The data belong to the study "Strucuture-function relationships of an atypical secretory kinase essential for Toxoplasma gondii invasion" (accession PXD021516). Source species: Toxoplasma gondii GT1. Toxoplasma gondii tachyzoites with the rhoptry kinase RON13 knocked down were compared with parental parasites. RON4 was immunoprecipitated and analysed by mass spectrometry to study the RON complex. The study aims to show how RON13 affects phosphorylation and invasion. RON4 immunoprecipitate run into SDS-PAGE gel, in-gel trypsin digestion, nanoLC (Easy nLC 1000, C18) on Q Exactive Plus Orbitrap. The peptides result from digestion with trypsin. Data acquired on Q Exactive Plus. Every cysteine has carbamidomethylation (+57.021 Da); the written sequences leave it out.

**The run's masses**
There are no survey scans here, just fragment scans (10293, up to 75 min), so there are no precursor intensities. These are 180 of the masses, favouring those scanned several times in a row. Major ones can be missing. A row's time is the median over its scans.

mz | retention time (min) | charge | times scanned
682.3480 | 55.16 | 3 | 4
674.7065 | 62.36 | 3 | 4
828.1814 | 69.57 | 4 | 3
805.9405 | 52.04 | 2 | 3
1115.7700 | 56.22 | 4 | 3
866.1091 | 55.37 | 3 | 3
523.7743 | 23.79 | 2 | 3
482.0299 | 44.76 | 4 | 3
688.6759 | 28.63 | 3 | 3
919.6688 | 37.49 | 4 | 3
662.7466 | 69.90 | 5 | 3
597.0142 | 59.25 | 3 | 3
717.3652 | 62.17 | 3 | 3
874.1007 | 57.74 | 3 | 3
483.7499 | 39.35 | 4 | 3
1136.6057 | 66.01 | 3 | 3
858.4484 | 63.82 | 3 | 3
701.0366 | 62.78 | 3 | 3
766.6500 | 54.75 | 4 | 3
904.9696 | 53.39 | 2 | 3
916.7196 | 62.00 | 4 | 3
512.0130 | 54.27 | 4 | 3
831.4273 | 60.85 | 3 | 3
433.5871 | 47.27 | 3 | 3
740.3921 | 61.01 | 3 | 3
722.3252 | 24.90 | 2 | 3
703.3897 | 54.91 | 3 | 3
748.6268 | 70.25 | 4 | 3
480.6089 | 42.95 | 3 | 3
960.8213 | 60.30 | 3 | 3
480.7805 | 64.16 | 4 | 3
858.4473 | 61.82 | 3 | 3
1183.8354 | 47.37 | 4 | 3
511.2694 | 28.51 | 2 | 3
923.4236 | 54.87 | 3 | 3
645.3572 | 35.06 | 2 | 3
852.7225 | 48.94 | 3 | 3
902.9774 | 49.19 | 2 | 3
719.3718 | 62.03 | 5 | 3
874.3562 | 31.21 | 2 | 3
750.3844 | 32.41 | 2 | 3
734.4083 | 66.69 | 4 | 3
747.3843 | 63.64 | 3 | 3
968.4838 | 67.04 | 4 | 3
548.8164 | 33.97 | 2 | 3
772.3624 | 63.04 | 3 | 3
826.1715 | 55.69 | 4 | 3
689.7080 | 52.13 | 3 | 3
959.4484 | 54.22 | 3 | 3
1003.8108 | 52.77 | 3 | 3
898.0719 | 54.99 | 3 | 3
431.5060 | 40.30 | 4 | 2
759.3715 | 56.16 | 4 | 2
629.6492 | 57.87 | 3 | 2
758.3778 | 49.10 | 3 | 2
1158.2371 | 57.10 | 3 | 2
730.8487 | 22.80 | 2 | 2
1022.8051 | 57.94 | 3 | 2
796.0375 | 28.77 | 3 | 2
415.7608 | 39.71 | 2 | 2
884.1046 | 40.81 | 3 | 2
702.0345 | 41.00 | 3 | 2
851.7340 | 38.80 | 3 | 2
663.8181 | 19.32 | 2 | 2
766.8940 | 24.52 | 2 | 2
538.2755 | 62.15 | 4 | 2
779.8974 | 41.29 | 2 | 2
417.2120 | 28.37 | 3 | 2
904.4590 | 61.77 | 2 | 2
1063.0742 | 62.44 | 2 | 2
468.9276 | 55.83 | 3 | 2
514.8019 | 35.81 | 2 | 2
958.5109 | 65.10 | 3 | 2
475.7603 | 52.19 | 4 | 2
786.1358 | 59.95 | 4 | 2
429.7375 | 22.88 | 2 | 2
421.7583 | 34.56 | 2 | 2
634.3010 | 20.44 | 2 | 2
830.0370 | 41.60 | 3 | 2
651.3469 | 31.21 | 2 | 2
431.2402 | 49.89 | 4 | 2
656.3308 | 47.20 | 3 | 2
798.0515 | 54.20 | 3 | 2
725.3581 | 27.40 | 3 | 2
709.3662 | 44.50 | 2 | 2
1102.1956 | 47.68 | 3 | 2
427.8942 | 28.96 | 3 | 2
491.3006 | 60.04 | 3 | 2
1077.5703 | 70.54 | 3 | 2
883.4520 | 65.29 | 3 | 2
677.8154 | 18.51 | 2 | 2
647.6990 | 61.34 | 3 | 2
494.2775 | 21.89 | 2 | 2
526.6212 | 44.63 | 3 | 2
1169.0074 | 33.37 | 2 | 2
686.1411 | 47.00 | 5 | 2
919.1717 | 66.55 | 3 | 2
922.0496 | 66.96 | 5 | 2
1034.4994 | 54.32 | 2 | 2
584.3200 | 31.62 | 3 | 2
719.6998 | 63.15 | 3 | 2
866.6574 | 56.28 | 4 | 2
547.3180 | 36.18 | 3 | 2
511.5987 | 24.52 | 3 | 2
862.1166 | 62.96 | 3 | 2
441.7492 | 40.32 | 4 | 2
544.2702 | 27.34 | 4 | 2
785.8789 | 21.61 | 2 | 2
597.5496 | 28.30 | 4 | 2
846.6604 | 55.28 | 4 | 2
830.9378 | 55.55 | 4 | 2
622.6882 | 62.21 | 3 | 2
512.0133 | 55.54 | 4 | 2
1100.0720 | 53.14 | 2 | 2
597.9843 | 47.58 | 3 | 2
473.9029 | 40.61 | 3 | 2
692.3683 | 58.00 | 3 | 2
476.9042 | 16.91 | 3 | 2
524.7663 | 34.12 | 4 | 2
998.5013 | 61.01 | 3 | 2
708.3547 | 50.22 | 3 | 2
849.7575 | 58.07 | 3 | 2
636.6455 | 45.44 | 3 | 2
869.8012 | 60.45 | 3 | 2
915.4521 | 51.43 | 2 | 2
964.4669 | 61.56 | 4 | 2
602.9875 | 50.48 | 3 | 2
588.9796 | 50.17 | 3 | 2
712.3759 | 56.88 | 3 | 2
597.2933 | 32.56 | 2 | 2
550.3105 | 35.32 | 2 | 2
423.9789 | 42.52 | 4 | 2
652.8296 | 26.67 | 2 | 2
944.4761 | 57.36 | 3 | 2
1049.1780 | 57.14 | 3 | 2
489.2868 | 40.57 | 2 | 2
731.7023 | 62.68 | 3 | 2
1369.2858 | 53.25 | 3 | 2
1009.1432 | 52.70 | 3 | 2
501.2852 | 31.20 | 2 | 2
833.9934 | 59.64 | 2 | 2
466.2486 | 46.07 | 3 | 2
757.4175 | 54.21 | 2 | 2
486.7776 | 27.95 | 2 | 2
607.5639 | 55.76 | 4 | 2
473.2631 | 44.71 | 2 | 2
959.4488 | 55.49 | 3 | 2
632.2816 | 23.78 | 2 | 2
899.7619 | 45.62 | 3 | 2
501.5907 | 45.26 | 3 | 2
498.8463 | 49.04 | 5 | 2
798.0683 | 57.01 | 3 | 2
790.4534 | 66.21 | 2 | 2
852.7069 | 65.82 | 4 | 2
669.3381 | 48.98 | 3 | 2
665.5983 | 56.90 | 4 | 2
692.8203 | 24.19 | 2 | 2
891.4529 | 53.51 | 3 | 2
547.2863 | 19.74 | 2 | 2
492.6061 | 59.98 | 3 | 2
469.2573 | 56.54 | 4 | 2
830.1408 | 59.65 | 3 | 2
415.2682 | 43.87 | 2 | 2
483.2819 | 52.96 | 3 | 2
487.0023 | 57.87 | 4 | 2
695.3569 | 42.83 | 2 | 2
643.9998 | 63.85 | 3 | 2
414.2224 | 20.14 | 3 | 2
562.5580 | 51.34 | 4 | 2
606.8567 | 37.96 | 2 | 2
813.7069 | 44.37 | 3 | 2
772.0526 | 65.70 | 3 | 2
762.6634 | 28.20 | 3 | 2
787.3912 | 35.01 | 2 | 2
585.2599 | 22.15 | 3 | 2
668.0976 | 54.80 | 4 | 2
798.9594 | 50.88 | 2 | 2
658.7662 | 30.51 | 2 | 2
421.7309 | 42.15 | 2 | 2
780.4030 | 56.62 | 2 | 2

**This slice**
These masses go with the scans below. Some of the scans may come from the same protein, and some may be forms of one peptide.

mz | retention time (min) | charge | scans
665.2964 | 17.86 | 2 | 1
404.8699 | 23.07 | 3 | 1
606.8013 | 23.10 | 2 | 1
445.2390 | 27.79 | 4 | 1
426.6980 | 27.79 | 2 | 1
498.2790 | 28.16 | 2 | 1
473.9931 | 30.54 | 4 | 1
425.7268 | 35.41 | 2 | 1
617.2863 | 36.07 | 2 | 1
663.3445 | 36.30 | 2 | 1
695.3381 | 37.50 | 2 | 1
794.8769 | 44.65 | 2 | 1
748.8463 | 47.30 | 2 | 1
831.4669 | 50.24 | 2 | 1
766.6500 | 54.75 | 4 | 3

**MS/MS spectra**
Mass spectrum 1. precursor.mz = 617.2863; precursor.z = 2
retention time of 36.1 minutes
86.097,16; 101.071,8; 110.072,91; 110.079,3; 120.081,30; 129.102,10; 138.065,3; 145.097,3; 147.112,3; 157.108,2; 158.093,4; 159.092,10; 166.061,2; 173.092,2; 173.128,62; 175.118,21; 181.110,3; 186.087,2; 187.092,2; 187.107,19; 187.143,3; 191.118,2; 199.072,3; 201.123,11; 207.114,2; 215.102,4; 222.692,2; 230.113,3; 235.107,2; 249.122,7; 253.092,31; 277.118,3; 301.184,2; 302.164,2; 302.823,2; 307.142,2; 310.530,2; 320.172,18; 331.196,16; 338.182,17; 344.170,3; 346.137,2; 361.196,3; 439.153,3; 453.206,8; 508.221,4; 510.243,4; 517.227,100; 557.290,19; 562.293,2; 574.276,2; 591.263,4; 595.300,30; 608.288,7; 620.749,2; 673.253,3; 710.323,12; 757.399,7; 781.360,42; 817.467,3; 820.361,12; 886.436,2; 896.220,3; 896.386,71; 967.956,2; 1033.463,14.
Fragment ions: y1 175.118, y2 361.196, y4 595.300, y5 710.323, y6 781.360, y7 896.386, y8 2+ 517.227, b2 201.123, b3 338.182, b4 453.206, y1-H2O 157.108, y1-NH3 158.093, y2-NH3 344.170, y8-H2O 2+ 508.221, b3-H2O 320.172, a2 173.128, SF-CO internal 207.114, SF internal 235.107, HD internal 253.092, HDAD internal 439.153, imm(L/I) 86.097, imm(H) 110.072, imm(F) 120.081, imm(W) 159.092
Ranking: {"SLHDADSFWR": "near certain"}
From: Acetyl-coenzyme A synthetase (TGGT1_266640, S7UHB7)

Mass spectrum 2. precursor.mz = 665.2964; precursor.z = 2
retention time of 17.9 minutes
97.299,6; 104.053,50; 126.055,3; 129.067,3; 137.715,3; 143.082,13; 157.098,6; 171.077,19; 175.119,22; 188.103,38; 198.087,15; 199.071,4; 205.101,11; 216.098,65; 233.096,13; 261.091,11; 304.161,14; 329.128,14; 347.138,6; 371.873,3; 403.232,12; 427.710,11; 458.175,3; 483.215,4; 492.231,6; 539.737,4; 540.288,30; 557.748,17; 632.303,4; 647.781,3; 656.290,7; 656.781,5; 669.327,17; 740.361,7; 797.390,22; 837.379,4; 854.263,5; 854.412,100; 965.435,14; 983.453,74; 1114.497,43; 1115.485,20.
Fragment ions: y1 175.119, y2 304.161, y3 403.232, y4 540.288, y5 669.327, y6 740.361, y7 797.390, y8 854.412, y8 2+ 427.710, y9 983.453, y9 2+ 492.231, y10 1114.497, y10 2+ 557.748, b2 216.098, b3 347.138, y8-NH3 837.379, y9-H2O 965.435, b2-H2O 198.087, b2-NH3 199.071, b3-H2O 329.128, b4-H2O 458.175, a2 188.103, prec-H2O 2+ 656.290, prec-NH3 2+ 656.781, GA internal 129.067, TM-CO internal 205.101, TM internal 233.096, ME internal 261.091, imm(M) 104.053
Ranking: {"NTMEGGAEHVER": "near certain"}
From: Acetyl-coenzyme A synthetase (TGGT1_266640, S7UHB7)

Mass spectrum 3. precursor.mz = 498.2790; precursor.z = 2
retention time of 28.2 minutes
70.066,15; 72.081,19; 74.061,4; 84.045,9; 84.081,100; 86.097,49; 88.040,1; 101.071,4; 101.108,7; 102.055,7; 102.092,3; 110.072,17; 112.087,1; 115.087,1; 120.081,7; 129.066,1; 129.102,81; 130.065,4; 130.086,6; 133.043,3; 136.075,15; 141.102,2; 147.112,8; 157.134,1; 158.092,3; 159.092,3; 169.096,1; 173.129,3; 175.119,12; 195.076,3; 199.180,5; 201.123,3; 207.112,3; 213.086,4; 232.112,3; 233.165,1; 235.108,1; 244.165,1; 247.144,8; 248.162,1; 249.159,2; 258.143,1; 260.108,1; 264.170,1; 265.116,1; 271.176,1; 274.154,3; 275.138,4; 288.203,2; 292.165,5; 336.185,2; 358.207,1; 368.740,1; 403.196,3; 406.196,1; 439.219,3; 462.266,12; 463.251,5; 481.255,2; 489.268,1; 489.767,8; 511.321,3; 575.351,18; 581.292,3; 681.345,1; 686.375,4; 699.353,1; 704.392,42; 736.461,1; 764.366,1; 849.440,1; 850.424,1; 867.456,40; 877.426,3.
Fragment ions: y1 175.119, y2 288.203, y4 462.266, y5 575.351, y6 704.392, y7 867.456, b2 292.165, y1-NH3 158.092, y2-NH3 271.176, y3-NH3 358.207, y7-H2O 849.440, y7-NH3 850.424, b2-H2O 274.154, b2-NH3 275.138, b3-H2O 403.196, a1 101.108, a2 264.170, prec-NH3 2+ 489.767, YEL internal 406.196, imm(E-H2O) 84.045, imm(K-NH3) 84.081, imm(L/I) 86.097, imm(E) 102.055, imm(R-NH3) 112.087, imm(Y) 136.075
Ranking: {"KYELSSLR": "near certain"}
From: Acetyl-coenzyme A synthetase (TGGT1_266640, S7UHB7)

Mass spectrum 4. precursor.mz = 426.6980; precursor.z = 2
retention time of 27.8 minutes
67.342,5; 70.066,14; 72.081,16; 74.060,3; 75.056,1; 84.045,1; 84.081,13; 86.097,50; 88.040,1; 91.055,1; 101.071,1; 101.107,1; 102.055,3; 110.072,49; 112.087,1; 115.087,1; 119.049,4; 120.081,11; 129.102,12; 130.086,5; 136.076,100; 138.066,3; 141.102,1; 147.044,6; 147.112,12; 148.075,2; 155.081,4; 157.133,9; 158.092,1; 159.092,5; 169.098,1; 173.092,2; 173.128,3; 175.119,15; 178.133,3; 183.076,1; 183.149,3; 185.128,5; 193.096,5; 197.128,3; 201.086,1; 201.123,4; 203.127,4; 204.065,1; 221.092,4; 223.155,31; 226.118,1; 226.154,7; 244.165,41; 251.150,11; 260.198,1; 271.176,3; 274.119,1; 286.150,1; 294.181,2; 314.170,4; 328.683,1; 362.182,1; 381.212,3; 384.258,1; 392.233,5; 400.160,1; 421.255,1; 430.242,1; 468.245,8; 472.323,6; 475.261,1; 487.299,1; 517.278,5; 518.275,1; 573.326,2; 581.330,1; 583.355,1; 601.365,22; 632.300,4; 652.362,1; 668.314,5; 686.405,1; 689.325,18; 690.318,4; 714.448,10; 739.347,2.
Fragment ions: y1 147.112, y2 244.165, y3 430.242, y4 517.278, y5 632.300, y6 689.325, b2 221.092, y1-H2O 129.102, y1-NH3 130.086, y2-H2O 226.154, a2 193.096, imm(P) 70.066, imm(K-NH3) 84.081, imm(D) 88.040, imm(K) 101.107, imm(Y) 136.076, imm(W) 159.092
Ranking: {"YGDSWPK": "near certain"}
From: Acetyl-coenzyme A synthetase (TGGT1_266640, S7UHB7)

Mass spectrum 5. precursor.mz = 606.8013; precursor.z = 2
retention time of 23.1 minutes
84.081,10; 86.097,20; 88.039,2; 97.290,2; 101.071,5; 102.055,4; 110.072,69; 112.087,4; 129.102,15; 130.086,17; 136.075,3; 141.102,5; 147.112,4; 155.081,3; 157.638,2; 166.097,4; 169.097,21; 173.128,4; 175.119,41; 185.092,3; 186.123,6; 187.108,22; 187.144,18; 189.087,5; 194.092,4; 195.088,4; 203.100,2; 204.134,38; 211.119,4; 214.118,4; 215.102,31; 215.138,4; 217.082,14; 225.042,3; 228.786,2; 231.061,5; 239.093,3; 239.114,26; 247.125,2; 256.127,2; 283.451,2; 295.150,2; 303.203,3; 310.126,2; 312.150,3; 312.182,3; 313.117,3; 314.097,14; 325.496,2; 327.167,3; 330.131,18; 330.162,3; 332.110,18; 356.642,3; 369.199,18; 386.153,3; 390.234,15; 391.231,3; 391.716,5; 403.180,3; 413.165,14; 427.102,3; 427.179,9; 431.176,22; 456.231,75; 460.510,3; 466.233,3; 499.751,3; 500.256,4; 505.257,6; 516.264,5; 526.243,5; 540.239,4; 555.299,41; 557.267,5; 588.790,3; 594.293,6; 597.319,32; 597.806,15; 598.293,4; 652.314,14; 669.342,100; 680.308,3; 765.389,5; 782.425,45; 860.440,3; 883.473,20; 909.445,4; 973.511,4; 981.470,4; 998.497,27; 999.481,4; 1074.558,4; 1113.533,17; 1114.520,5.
Fragment ions: y1 175.119, y3 369.199, y4 456.231, y5 555.299, y6 669.342, y7 782.425, y7 2+ 391.716, y8 883.473, y9 998.497, y9 2+ 499.751, y10 1113.533, y10 2+ 557.267, b2 215.102, b3 330.131, b4 431.176, y2-NH3 295.150, y6-NH3 652.314, y9-NH3 981.470, b4-H2O 413.165, a2 187.108, a4 403.180, prec-NH3 2+ 598.293, NV-CO internal 186.123, TL-CO internal 187.144, DT-CO internal 189.087, GH internal 195.088, NV internal 214.118, TL internal 215.138, DT internal 217.082, DD internal 231.061, DDT-H2O internal 314.097, DDT internal 332.110, imm(L/I) 86.097, imm(D) 88.039, imm(H) 110.072, imm(R-NH3) 112.087, y9 2+ 13C 500.256
Ranking: {"VDDTLNVSGHR": "near certain"}
From: Acetyl-coenzyme A synthetase (TGGT1_266640, S7UHB7)

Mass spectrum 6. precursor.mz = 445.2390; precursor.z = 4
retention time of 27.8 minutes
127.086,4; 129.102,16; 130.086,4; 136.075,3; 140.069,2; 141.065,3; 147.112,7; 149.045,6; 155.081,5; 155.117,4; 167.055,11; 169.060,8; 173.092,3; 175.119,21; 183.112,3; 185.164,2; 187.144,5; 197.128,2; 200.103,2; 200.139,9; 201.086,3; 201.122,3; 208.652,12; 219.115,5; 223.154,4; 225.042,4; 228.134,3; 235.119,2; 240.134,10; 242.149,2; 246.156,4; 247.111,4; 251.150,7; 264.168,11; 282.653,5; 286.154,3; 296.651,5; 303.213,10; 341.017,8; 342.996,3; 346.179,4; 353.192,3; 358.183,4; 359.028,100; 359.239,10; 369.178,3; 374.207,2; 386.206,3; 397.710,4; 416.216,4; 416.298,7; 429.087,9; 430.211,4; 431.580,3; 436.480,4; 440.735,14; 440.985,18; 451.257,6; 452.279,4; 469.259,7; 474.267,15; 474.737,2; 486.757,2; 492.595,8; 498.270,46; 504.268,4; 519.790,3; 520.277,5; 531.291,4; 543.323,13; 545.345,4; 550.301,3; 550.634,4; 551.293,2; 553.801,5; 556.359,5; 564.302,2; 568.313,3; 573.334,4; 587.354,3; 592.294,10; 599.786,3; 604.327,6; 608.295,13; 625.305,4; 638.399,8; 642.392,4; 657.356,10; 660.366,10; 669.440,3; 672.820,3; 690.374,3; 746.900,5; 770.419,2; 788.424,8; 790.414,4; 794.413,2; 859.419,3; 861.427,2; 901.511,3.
Fragment ions: y1 175.119, y2 303.213, y3 416.298, y3 2+ 208.652, y4 545.345, y5 660.366, y6 788.424, y7 901.511, y7 2+ 451.257, y8 2+ 519.790, y9 2+ 568.313, y11 3+ 469.259, y12 2+ 746.900, y12 3+ 498.270, y13 3+ 531.291, y14 3+ 550.301, y3-NH3 2+ 200.139, y4-H2O 2+ 264.168, y6-H2O 770.419, y6-NH3 2+ 386.206, b2-H2O 169.060, b6-H2O 625.305, b8-H2O 859.419, b8-H2O 2+ 430.211, b9-H2O 2+ 486.757, b11-H2O 2+ 608.295, b12-H2O 2+ 672.820, prec-H2O 4+ 440.735, prec-NH3 4+ 440.985, SNR internal 358.183, y14 3+ 13C 550.634
Ranking: {"EGVSNRPHLQDELKR": "near certain"}
From: Acetyl-coenzyme A synthetase (TGGT1_266640, S7UHB7)

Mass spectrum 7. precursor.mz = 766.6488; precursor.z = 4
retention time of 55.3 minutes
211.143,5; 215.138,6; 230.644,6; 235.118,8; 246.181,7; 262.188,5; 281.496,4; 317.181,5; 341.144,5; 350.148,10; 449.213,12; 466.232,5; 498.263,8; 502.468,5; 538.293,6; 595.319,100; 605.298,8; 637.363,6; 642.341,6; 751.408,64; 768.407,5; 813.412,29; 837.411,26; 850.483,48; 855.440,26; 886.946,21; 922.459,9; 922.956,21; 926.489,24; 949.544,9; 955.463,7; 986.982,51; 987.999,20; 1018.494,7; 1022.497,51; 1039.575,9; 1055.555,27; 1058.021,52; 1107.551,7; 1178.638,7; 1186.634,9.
Fragment ions: y2 246.181, y4 498.263, y5 595.319, y7 751.408, y8 850.483, y9 949.544, y9 3+ 317.181, b2 215.138, b11 1178.638, b15 2+ 837.411, b16 2+ 886.946, b17 2+ 922.459, b18 2+ 986.982, b19 2+ 1022.497, b20 2+ 1058.021, b21 2+ 1107.551, PH internal 235.118, PHD internal 350.148, VPHD internal 449.213
Ranking: {"LTTAEIEHALVQHDDVAEAAVVGVPHDVK": "very likely"}
From: Acetyl-coenzyme A synthetase (TGGT1_266640, S7UHB7)

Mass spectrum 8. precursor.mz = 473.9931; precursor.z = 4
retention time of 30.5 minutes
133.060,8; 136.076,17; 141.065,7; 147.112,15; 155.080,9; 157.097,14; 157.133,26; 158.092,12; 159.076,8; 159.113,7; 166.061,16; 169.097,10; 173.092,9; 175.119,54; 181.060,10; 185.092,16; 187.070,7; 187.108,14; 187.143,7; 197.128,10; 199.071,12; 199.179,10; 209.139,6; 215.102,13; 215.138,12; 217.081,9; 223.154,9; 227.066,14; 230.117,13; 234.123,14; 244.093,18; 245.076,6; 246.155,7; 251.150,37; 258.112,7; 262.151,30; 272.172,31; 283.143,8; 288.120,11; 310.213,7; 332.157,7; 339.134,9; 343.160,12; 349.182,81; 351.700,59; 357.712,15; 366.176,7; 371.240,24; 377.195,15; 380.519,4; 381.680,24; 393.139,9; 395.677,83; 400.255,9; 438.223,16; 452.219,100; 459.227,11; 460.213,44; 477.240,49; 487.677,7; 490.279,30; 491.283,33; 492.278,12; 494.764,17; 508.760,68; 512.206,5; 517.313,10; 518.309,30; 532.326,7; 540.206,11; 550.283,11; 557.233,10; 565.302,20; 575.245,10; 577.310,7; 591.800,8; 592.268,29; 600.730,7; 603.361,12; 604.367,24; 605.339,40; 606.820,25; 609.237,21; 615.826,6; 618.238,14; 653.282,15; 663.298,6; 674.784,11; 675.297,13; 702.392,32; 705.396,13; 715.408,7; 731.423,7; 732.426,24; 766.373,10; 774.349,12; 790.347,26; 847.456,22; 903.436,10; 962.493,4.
Fragment ions: y1 175.119, y2 262.151, y3 349.182, y4 477.240, y5 592.268, y6 663.298, y6 2+ 332.157, b2 251.150, b3 366.176, b6 653.282, b7 790.347, b7 2+ 395.677, b8 903.436, b8 2+ 452.219, b9 2+ 508.760, b10 2+ 565.302, b11 2+ 615.826, y1-NH3 158.092, y4-H2O 459.227, y4-NH3 460.213, y4-H2O 2+ 230.117, y5-NH3 575.245, y5-NH3 2+ 288.120, b11-H2O 2+ 606.820, a2 223.154, TA-H2O internal 155.080, DA-CO internal 159.076, TA internal 173.092, DA internal 187.070, IT-CO internal 187.143, IT-H2O internal 197.128, ES-H2O internal 199.071, IT internal 215.138, ES internal 217.081, DQ internal 244.093
Ranking: {"IHDAESHILITADQSSR": "near certain"}
From: Acetyl-coenzyme A synthetase (TGGT1_266640, S7UHB7)

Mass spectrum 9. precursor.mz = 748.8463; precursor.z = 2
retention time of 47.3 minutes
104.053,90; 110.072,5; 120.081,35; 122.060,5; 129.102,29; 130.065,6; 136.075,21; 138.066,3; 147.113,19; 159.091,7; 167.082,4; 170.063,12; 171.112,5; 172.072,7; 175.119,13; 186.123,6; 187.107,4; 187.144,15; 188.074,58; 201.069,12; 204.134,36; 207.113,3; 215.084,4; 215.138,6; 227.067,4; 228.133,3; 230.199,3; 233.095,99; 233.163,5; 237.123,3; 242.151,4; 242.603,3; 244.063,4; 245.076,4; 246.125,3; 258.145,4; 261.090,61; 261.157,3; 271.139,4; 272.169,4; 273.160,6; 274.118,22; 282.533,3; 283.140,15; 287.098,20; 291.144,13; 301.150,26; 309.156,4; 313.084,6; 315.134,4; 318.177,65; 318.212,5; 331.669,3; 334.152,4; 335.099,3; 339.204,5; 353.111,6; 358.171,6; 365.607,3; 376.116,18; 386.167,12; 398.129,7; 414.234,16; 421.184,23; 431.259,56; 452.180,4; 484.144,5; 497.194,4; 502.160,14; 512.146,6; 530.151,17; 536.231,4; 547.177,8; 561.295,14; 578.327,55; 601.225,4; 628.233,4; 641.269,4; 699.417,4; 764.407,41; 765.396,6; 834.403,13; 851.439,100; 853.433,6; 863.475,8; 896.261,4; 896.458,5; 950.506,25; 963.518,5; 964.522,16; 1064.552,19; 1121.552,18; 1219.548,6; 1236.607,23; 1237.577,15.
Fragment ions: y1 147.113, y2 204.134, y3 318.177, y4 431.259, y5 578.327, y6 764.407, y7 851.439, y8 950.506, y9 1064.552, y10 2+ 561.295, y11 1236.607, b2 261.090, b3 376.116, b5 547.177, y1-H2O 129.102, y2-H2O 186.123, y2-NH3 187.107, y3-NH3 301.150, y4-NH3 414.234, y7-NH3 834.403, b5-NH3 530.151, b6-H2O 628.233, a2 233.095, GN internal 172.072, ED-H2O internal 227.067, LN internal 228.133, FL-CO internal 233.163, ED internal 245.076, SW-CO internal 246.125, FL internal 261.157, GNV internal 271.139, SW internal 274.118, DGN internal 287.098, WF internal 334.152, GNVS internal 358.171, DGNV internal 386.167, SWF internal 421.184, imm(M) 104.053, imm(F) 120.081, imm(W) 159.091
Ranking: {"MEDGNVSWFLNGK": "near certain"}
From: Acetyl-coenzyme A synthetase (TGGT1_266640, S7UHB7)

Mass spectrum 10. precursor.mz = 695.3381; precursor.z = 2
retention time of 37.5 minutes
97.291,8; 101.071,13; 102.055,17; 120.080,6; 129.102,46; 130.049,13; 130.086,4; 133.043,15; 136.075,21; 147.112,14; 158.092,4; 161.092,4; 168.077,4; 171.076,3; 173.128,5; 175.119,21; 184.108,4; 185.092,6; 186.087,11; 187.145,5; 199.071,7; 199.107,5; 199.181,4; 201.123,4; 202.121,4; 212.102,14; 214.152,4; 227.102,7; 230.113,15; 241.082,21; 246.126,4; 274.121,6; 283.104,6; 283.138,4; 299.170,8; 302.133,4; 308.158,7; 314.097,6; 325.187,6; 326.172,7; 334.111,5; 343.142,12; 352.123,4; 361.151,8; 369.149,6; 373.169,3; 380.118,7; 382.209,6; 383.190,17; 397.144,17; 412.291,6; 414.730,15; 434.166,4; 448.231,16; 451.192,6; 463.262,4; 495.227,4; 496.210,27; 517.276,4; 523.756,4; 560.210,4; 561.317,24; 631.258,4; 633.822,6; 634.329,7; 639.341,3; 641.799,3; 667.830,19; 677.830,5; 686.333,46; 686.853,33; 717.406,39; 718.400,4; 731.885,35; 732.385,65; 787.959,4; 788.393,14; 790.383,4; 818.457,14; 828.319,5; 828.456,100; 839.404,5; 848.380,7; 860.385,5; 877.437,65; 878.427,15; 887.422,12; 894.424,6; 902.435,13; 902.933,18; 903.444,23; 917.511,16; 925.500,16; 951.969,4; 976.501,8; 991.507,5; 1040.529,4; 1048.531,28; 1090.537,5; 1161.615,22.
Fragment ions: y1 175.119, y3 448.231, y4 561.317, y6 717.406, y7 877.437, y8 976.501, y9 1090.537, b2 186.087, b2-H2O 168.077, b3-NH3 283.104, b4-NH3 397.144, b5-H2O 495.227, b5-NH3 496.210, a1 101.071, a2 158.092, prec-H2O 2+ 686.333, imm(C(cam)) 133.043
Ranking: {"QGNNVCGVLCIR": "near certain"}
From: Acetyl-coenzyme A synthetase (TGGT1_266640, S7UHB7)

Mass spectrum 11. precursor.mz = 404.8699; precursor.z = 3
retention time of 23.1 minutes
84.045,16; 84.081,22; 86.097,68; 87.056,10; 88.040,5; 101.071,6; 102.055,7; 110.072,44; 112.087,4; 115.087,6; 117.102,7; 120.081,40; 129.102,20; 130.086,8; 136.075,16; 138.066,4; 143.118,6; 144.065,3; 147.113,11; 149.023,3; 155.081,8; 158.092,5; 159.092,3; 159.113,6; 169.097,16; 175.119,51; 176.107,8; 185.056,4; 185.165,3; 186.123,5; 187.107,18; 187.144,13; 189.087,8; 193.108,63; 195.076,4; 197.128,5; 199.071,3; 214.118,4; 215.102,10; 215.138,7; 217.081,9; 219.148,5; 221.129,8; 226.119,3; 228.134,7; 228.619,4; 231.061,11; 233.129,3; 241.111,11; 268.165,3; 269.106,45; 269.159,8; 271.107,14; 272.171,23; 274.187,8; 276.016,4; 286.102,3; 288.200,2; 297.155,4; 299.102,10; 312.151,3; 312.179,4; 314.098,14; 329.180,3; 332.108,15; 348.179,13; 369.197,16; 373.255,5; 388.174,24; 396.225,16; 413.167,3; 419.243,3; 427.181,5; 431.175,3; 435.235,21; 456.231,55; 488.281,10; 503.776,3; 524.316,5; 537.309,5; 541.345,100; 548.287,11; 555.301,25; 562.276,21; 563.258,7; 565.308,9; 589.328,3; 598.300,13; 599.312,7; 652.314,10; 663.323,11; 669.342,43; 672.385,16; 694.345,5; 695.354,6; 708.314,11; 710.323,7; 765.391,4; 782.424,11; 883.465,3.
The same neutral mass as scan 5, in a different charge state and at about the same time. The peaks in common include scan 5's b4, y1, y3, y4, y5, y6, y7 and y8.
Fragment ions: y1 175.119, y2 312.179, y3 369.197, y4 456.231, y4 2+ 228.619, y5 555.301, y6 669.342, y7 782.424, y8 883.465, b2 215.102, b4 431.175, y1-NH3 158.092, y6-NH3 652.314, y7-NH3 765.391, b4-H2O 413.167, a2 187.107, DDT-H2O internal 314.098, TLN internal 329.180, DDT internal 332.108, imm(L/I) 86.097, imm(N) 87.056, imm(D) 88.040, imm(H) 110.072, imm(R-NH3) 112.087
Ranking: {"VDDTLNVSGHR": "near certain"}
From: Acetyl-coenzyme A synthetase (TGGT1_266640, S7UHB7)

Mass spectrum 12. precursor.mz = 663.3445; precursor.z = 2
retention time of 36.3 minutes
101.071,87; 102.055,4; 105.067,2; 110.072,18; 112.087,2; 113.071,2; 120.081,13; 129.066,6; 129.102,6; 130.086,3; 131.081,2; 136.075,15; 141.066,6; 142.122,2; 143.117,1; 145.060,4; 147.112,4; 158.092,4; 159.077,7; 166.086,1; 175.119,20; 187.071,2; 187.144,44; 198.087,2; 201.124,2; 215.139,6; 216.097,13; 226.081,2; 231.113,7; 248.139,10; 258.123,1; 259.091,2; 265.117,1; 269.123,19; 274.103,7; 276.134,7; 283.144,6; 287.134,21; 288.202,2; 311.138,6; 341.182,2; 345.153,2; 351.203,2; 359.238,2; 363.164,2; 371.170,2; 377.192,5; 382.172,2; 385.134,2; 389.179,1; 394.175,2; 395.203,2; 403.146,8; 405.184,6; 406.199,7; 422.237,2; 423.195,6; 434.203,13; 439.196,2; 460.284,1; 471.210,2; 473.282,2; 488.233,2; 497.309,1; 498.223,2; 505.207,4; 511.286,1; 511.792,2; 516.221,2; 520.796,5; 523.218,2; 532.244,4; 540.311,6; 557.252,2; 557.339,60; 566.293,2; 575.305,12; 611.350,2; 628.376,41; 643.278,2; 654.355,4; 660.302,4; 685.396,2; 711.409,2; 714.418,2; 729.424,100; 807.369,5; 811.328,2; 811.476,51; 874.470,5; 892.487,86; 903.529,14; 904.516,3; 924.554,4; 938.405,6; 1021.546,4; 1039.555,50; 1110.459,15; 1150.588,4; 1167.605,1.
Fragment ions: y1 175.119, y2 288.202, y3 359.238, y4 460.284, y5 557.339, y6 628.376, y7 729.424, y8 892.487, y9 1039.555, y10 1167.605, b2 159.077, b3 287.134, b4 434.203, y1-NH3 158.092, y5-NH3 540.311, y6-NH3 611.350, y7-H2O 711.409, y8-H2O 874.470, y9-H2O 1021.546, y10-NH3 1150.588, y10-H2O 2+ 575.305, b2-H2O 141.066, b3-H2O 269.123, a2 131.081, SQ-H2O internal 198.087, SQ internal 216.097, QF-CO internal 248.139, YT internal 265.117, QF internal 276.134, FY-CO internal 283.144, FY internal 311.138, APTA internal 341.182, SQF-H2O internal 345.153, SQF internal 363.164, QFY internal 439.196, imm(Q) 101.071, imm(R-NH3) 112.087, imm(F) 120.081, imm(Y) 136.075
Ranking: {"ASQFYTAPTALR": "near certain"}
From: Acetyl-coenzyme A synthetase (TGGT1_266640, S7UHB7)
Likely co-fragmented peptide: SGEELPLQAVQR, charge 2, m/z 663.85; its peaks: b2 145.060, b3 274.103, b4 403.146, y4 473.282, y7 811.476, y8 924.554

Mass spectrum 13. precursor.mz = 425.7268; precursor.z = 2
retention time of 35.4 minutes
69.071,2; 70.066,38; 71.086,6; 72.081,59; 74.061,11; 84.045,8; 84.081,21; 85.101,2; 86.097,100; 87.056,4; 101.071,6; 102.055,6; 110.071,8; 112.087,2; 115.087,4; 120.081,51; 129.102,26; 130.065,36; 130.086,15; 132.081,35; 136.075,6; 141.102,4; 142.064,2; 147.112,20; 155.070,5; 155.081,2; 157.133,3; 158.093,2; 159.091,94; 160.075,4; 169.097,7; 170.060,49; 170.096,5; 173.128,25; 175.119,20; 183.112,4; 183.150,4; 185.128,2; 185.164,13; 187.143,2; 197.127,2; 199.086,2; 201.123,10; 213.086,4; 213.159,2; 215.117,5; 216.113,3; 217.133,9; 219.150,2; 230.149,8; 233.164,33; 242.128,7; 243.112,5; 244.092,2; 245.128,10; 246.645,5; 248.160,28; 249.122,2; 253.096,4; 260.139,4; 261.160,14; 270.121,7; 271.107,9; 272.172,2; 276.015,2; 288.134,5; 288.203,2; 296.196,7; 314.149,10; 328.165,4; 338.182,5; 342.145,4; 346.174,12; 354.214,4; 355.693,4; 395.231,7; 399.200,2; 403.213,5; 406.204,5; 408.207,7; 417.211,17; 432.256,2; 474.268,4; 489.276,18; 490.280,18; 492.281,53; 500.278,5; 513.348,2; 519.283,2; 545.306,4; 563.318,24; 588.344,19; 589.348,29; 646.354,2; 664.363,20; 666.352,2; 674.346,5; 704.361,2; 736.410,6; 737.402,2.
Fragment ions: y1 147.112, y2 248.160, y3 395.231, y4 492.281, y4 2+ 246.645, y5 563.318, y6 664.363, b2 288.134, y1-H2O 129.102, y1-NH3 130.086, y2-H2O 230.149, y4-H2O 474.268, y5-H2O 545.306, y6-H2O 646.354, b2-H2O 270.121, a2 260.139, prec-NH3 2+ 417.211, PFT-H2O internal 328.165, PFT internal 346.174, imm(P) 70.066, imm(T) 74.061, imm(K-NH3) 84.081, imm(F) 120.081, imm(W) 159.091
Ranking: {"WTAPFTK": "near certain"}
From: Acetyl-coenzyme A synthetase (TGGT1_266640, S7UHB7)

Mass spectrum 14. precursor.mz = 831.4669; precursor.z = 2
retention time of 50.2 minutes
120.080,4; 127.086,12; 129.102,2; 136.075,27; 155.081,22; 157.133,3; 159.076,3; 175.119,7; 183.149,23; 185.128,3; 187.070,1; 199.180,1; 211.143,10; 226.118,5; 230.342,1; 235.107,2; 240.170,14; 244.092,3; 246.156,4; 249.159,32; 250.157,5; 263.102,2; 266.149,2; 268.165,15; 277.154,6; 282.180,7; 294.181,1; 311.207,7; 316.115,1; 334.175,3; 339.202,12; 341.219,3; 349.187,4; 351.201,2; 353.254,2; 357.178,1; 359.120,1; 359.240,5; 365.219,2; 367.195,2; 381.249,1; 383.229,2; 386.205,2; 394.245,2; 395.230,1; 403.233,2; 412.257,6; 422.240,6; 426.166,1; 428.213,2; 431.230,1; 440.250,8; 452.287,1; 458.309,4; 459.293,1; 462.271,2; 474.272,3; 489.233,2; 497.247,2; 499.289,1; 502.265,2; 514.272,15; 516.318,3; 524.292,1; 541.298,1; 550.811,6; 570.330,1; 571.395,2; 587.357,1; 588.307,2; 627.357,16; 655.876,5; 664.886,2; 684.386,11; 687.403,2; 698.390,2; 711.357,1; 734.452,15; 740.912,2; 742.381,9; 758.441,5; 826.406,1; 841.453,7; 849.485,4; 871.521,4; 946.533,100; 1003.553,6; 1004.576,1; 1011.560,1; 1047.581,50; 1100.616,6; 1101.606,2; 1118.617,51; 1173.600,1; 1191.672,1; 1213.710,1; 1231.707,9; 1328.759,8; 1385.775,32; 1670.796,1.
Fragment ions: y1 175.119, y2 246.156, y3 359.240, y4 458.309, y5 571.395, y6 734.452, y7 849.485, y8 946.533, y9 1047.581, y9 2+ 524.292, y10 1118.617, y11 1231.707, y12 1328.759, y12 2+ 664.886, y13 1385.775, b2 277.154, b3 334.175, b4 431.230, y10-H2O 1100.616, y10-NH3 1101.606, y10-H2O 2+ 550.811, y11-H2O 1213.710, y12-H2O 2+ 655.876, y13-H2O 2+ 684.386, b7-H2O 698.390, a2 249.159, a4 403.233, GP-CO internal 127.086, GP internal 155.081, IA-CO internal 157.133, PI-CO internal 183.149, IA internal 185.128, PI internal 211.143, IGP internal 268.165, PIA internal 282.180, GPIA internal 339.202, IGPI internal 381.249, PIAT internal 383.229, PDYI internal 489.233, PDYIV internal 588.307, imm(Y) 136.075
Ranking: {"YIGPIATPDYIVIAR": "near certain"}
From: Acetyl-coenzyme A synthetase (TGGT1_266640, S7UHB7)
Likely co-fragmented peptide: FDYAGEKPLENEDIIAVENVVK, charge 3, m/z 831.42; its peaks: b2 263.102, b3 426.166, y4 459.293, y6 687.403, y7 758.441, y8 871.521

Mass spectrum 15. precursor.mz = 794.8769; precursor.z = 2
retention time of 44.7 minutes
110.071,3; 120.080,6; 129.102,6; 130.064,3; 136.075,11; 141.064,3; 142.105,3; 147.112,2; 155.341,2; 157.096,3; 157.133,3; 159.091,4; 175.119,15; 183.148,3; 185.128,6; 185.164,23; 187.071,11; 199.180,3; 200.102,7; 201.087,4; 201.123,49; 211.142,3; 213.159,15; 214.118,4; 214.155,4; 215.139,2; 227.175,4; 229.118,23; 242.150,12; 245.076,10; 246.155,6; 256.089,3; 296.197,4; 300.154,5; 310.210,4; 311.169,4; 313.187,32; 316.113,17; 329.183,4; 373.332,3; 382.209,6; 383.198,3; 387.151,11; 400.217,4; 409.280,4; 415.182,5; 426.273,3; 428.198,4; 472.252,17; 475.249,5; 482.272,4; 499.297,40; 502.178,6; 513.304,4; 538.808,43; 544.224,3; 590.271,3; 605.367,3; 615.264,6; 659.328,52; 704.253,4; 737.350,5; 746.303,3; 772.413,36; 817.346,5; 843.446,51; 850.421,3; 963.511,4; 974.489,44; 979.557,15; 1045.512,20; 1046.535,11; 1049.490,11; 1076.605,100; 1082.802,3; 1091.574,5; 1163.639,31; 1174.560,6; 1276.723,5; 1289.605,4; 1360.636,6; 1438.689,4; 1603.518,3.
Fragment ions: y1 175.119, y4 499.297, y5 659.328, y6 772.413, y7 843.446, y8 974.489, y10 1174.560, y11 1289.605, y12 1360.636, b2 229.118, b3 300.154, b4 415.182, b5 544.224, b6 615.264, b7 746.303, b8 817.346, y4-NH3 482.272, a2 201.123, AD internal 187.071, EA internal 201.087, DE internal 245.076, ADE internal 316.113, ADEA internal 387.151
Ranking: {"DIADEAMAICPQVR": "near certain"}
From: Acetyl-coenzyme A synthetase (TGGT1_266640, S7UHB7)
Likely co-fragmented peptide: LAQLSPPSPLLPEAR, charge 2, m/z 794.96; its peaks: b2 185.128, y2 246.155, b3 313.187, b4 426.273, y4 472.252, b5 513.304, y9 979.557, y10 1076.605, y11 1163.639, y12 1276.723

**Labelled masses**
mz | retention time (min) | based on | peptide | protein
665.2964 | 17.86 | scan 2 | NTMEGGAEHVER | Acetyl-coenzyme A synthetase (S7UHB7)
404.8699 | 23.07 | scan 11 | VDDTLNVSGHR | Acetyl-coenzyme A synthetase (S7UHB7)
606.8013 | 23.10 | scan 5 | VDDTLNVSGHR | Acetyl-coenzyme A synthetase (S7UHB7)
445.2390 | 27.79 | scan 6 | EGVSNRPHLQDELKR | Acetyl-coenzyme A synthetase (S7UHB7)
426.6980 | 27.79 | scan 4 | YGDSWPK | Acetyl-coenzyme A synthetase (S7UHB7)
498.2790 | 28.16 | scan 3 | KYELSSLR | Acetyl-coenzyme A synthetase (S7UHB7)
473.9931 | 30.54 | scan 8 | IHDAESHILITADQSSR | Acetyl-coenzyme A synthetase (S7UHB7)
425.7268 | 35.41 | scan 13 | WTAPFTK | Acetyl-coenzyme A synthetase (S7UHB7)
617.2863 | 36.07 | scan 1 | SLHDADSFWR | Acetyl-coenzyme A synthetase (S7UHB7)
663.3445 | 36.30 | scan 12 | ASQFYTAPTALR | Acetyl-coenzyme A synthetase (S7UHB7)
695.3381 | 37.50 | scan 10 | QGNNVCGVLCIR | Acetyl-coenzyme A synthetase (S7UHB7)
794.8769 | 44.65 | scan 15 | DIADEAMAICPQVR | Acetyl-coenzyme A synthetase (S7UHB7)
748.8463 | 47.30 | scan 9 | MEDGNVSWFLNGK | Acetyl-coenzyme A synthetase (S7UHB7)
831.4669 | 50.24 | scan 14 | YIGPIATPDYIVIAR | Acetyl-coenzyme A synthetase (S7UHB7)
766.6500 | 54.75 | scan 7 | LTTAEIEHALVQHDDVAEAAVVGVPHDVK | Acetyl-coenzyme A synthetase (S7UHB7)

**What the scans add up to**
- Scans 1, 2, 3, 4, 5, 6, 7, 8, 9, 10, 11, 12, 13, 14 and 15: 14 peptides of Acetyl-coenzyme A synthetase (TGGT1_266640, S7UHB7). These scans cover residues 6-17, 89-98, 107-113, 119-131, 232-248, 257-270, 407-418, 423-437, 514-525, 574-613, 625-639 and 644-658 of its 714 residues.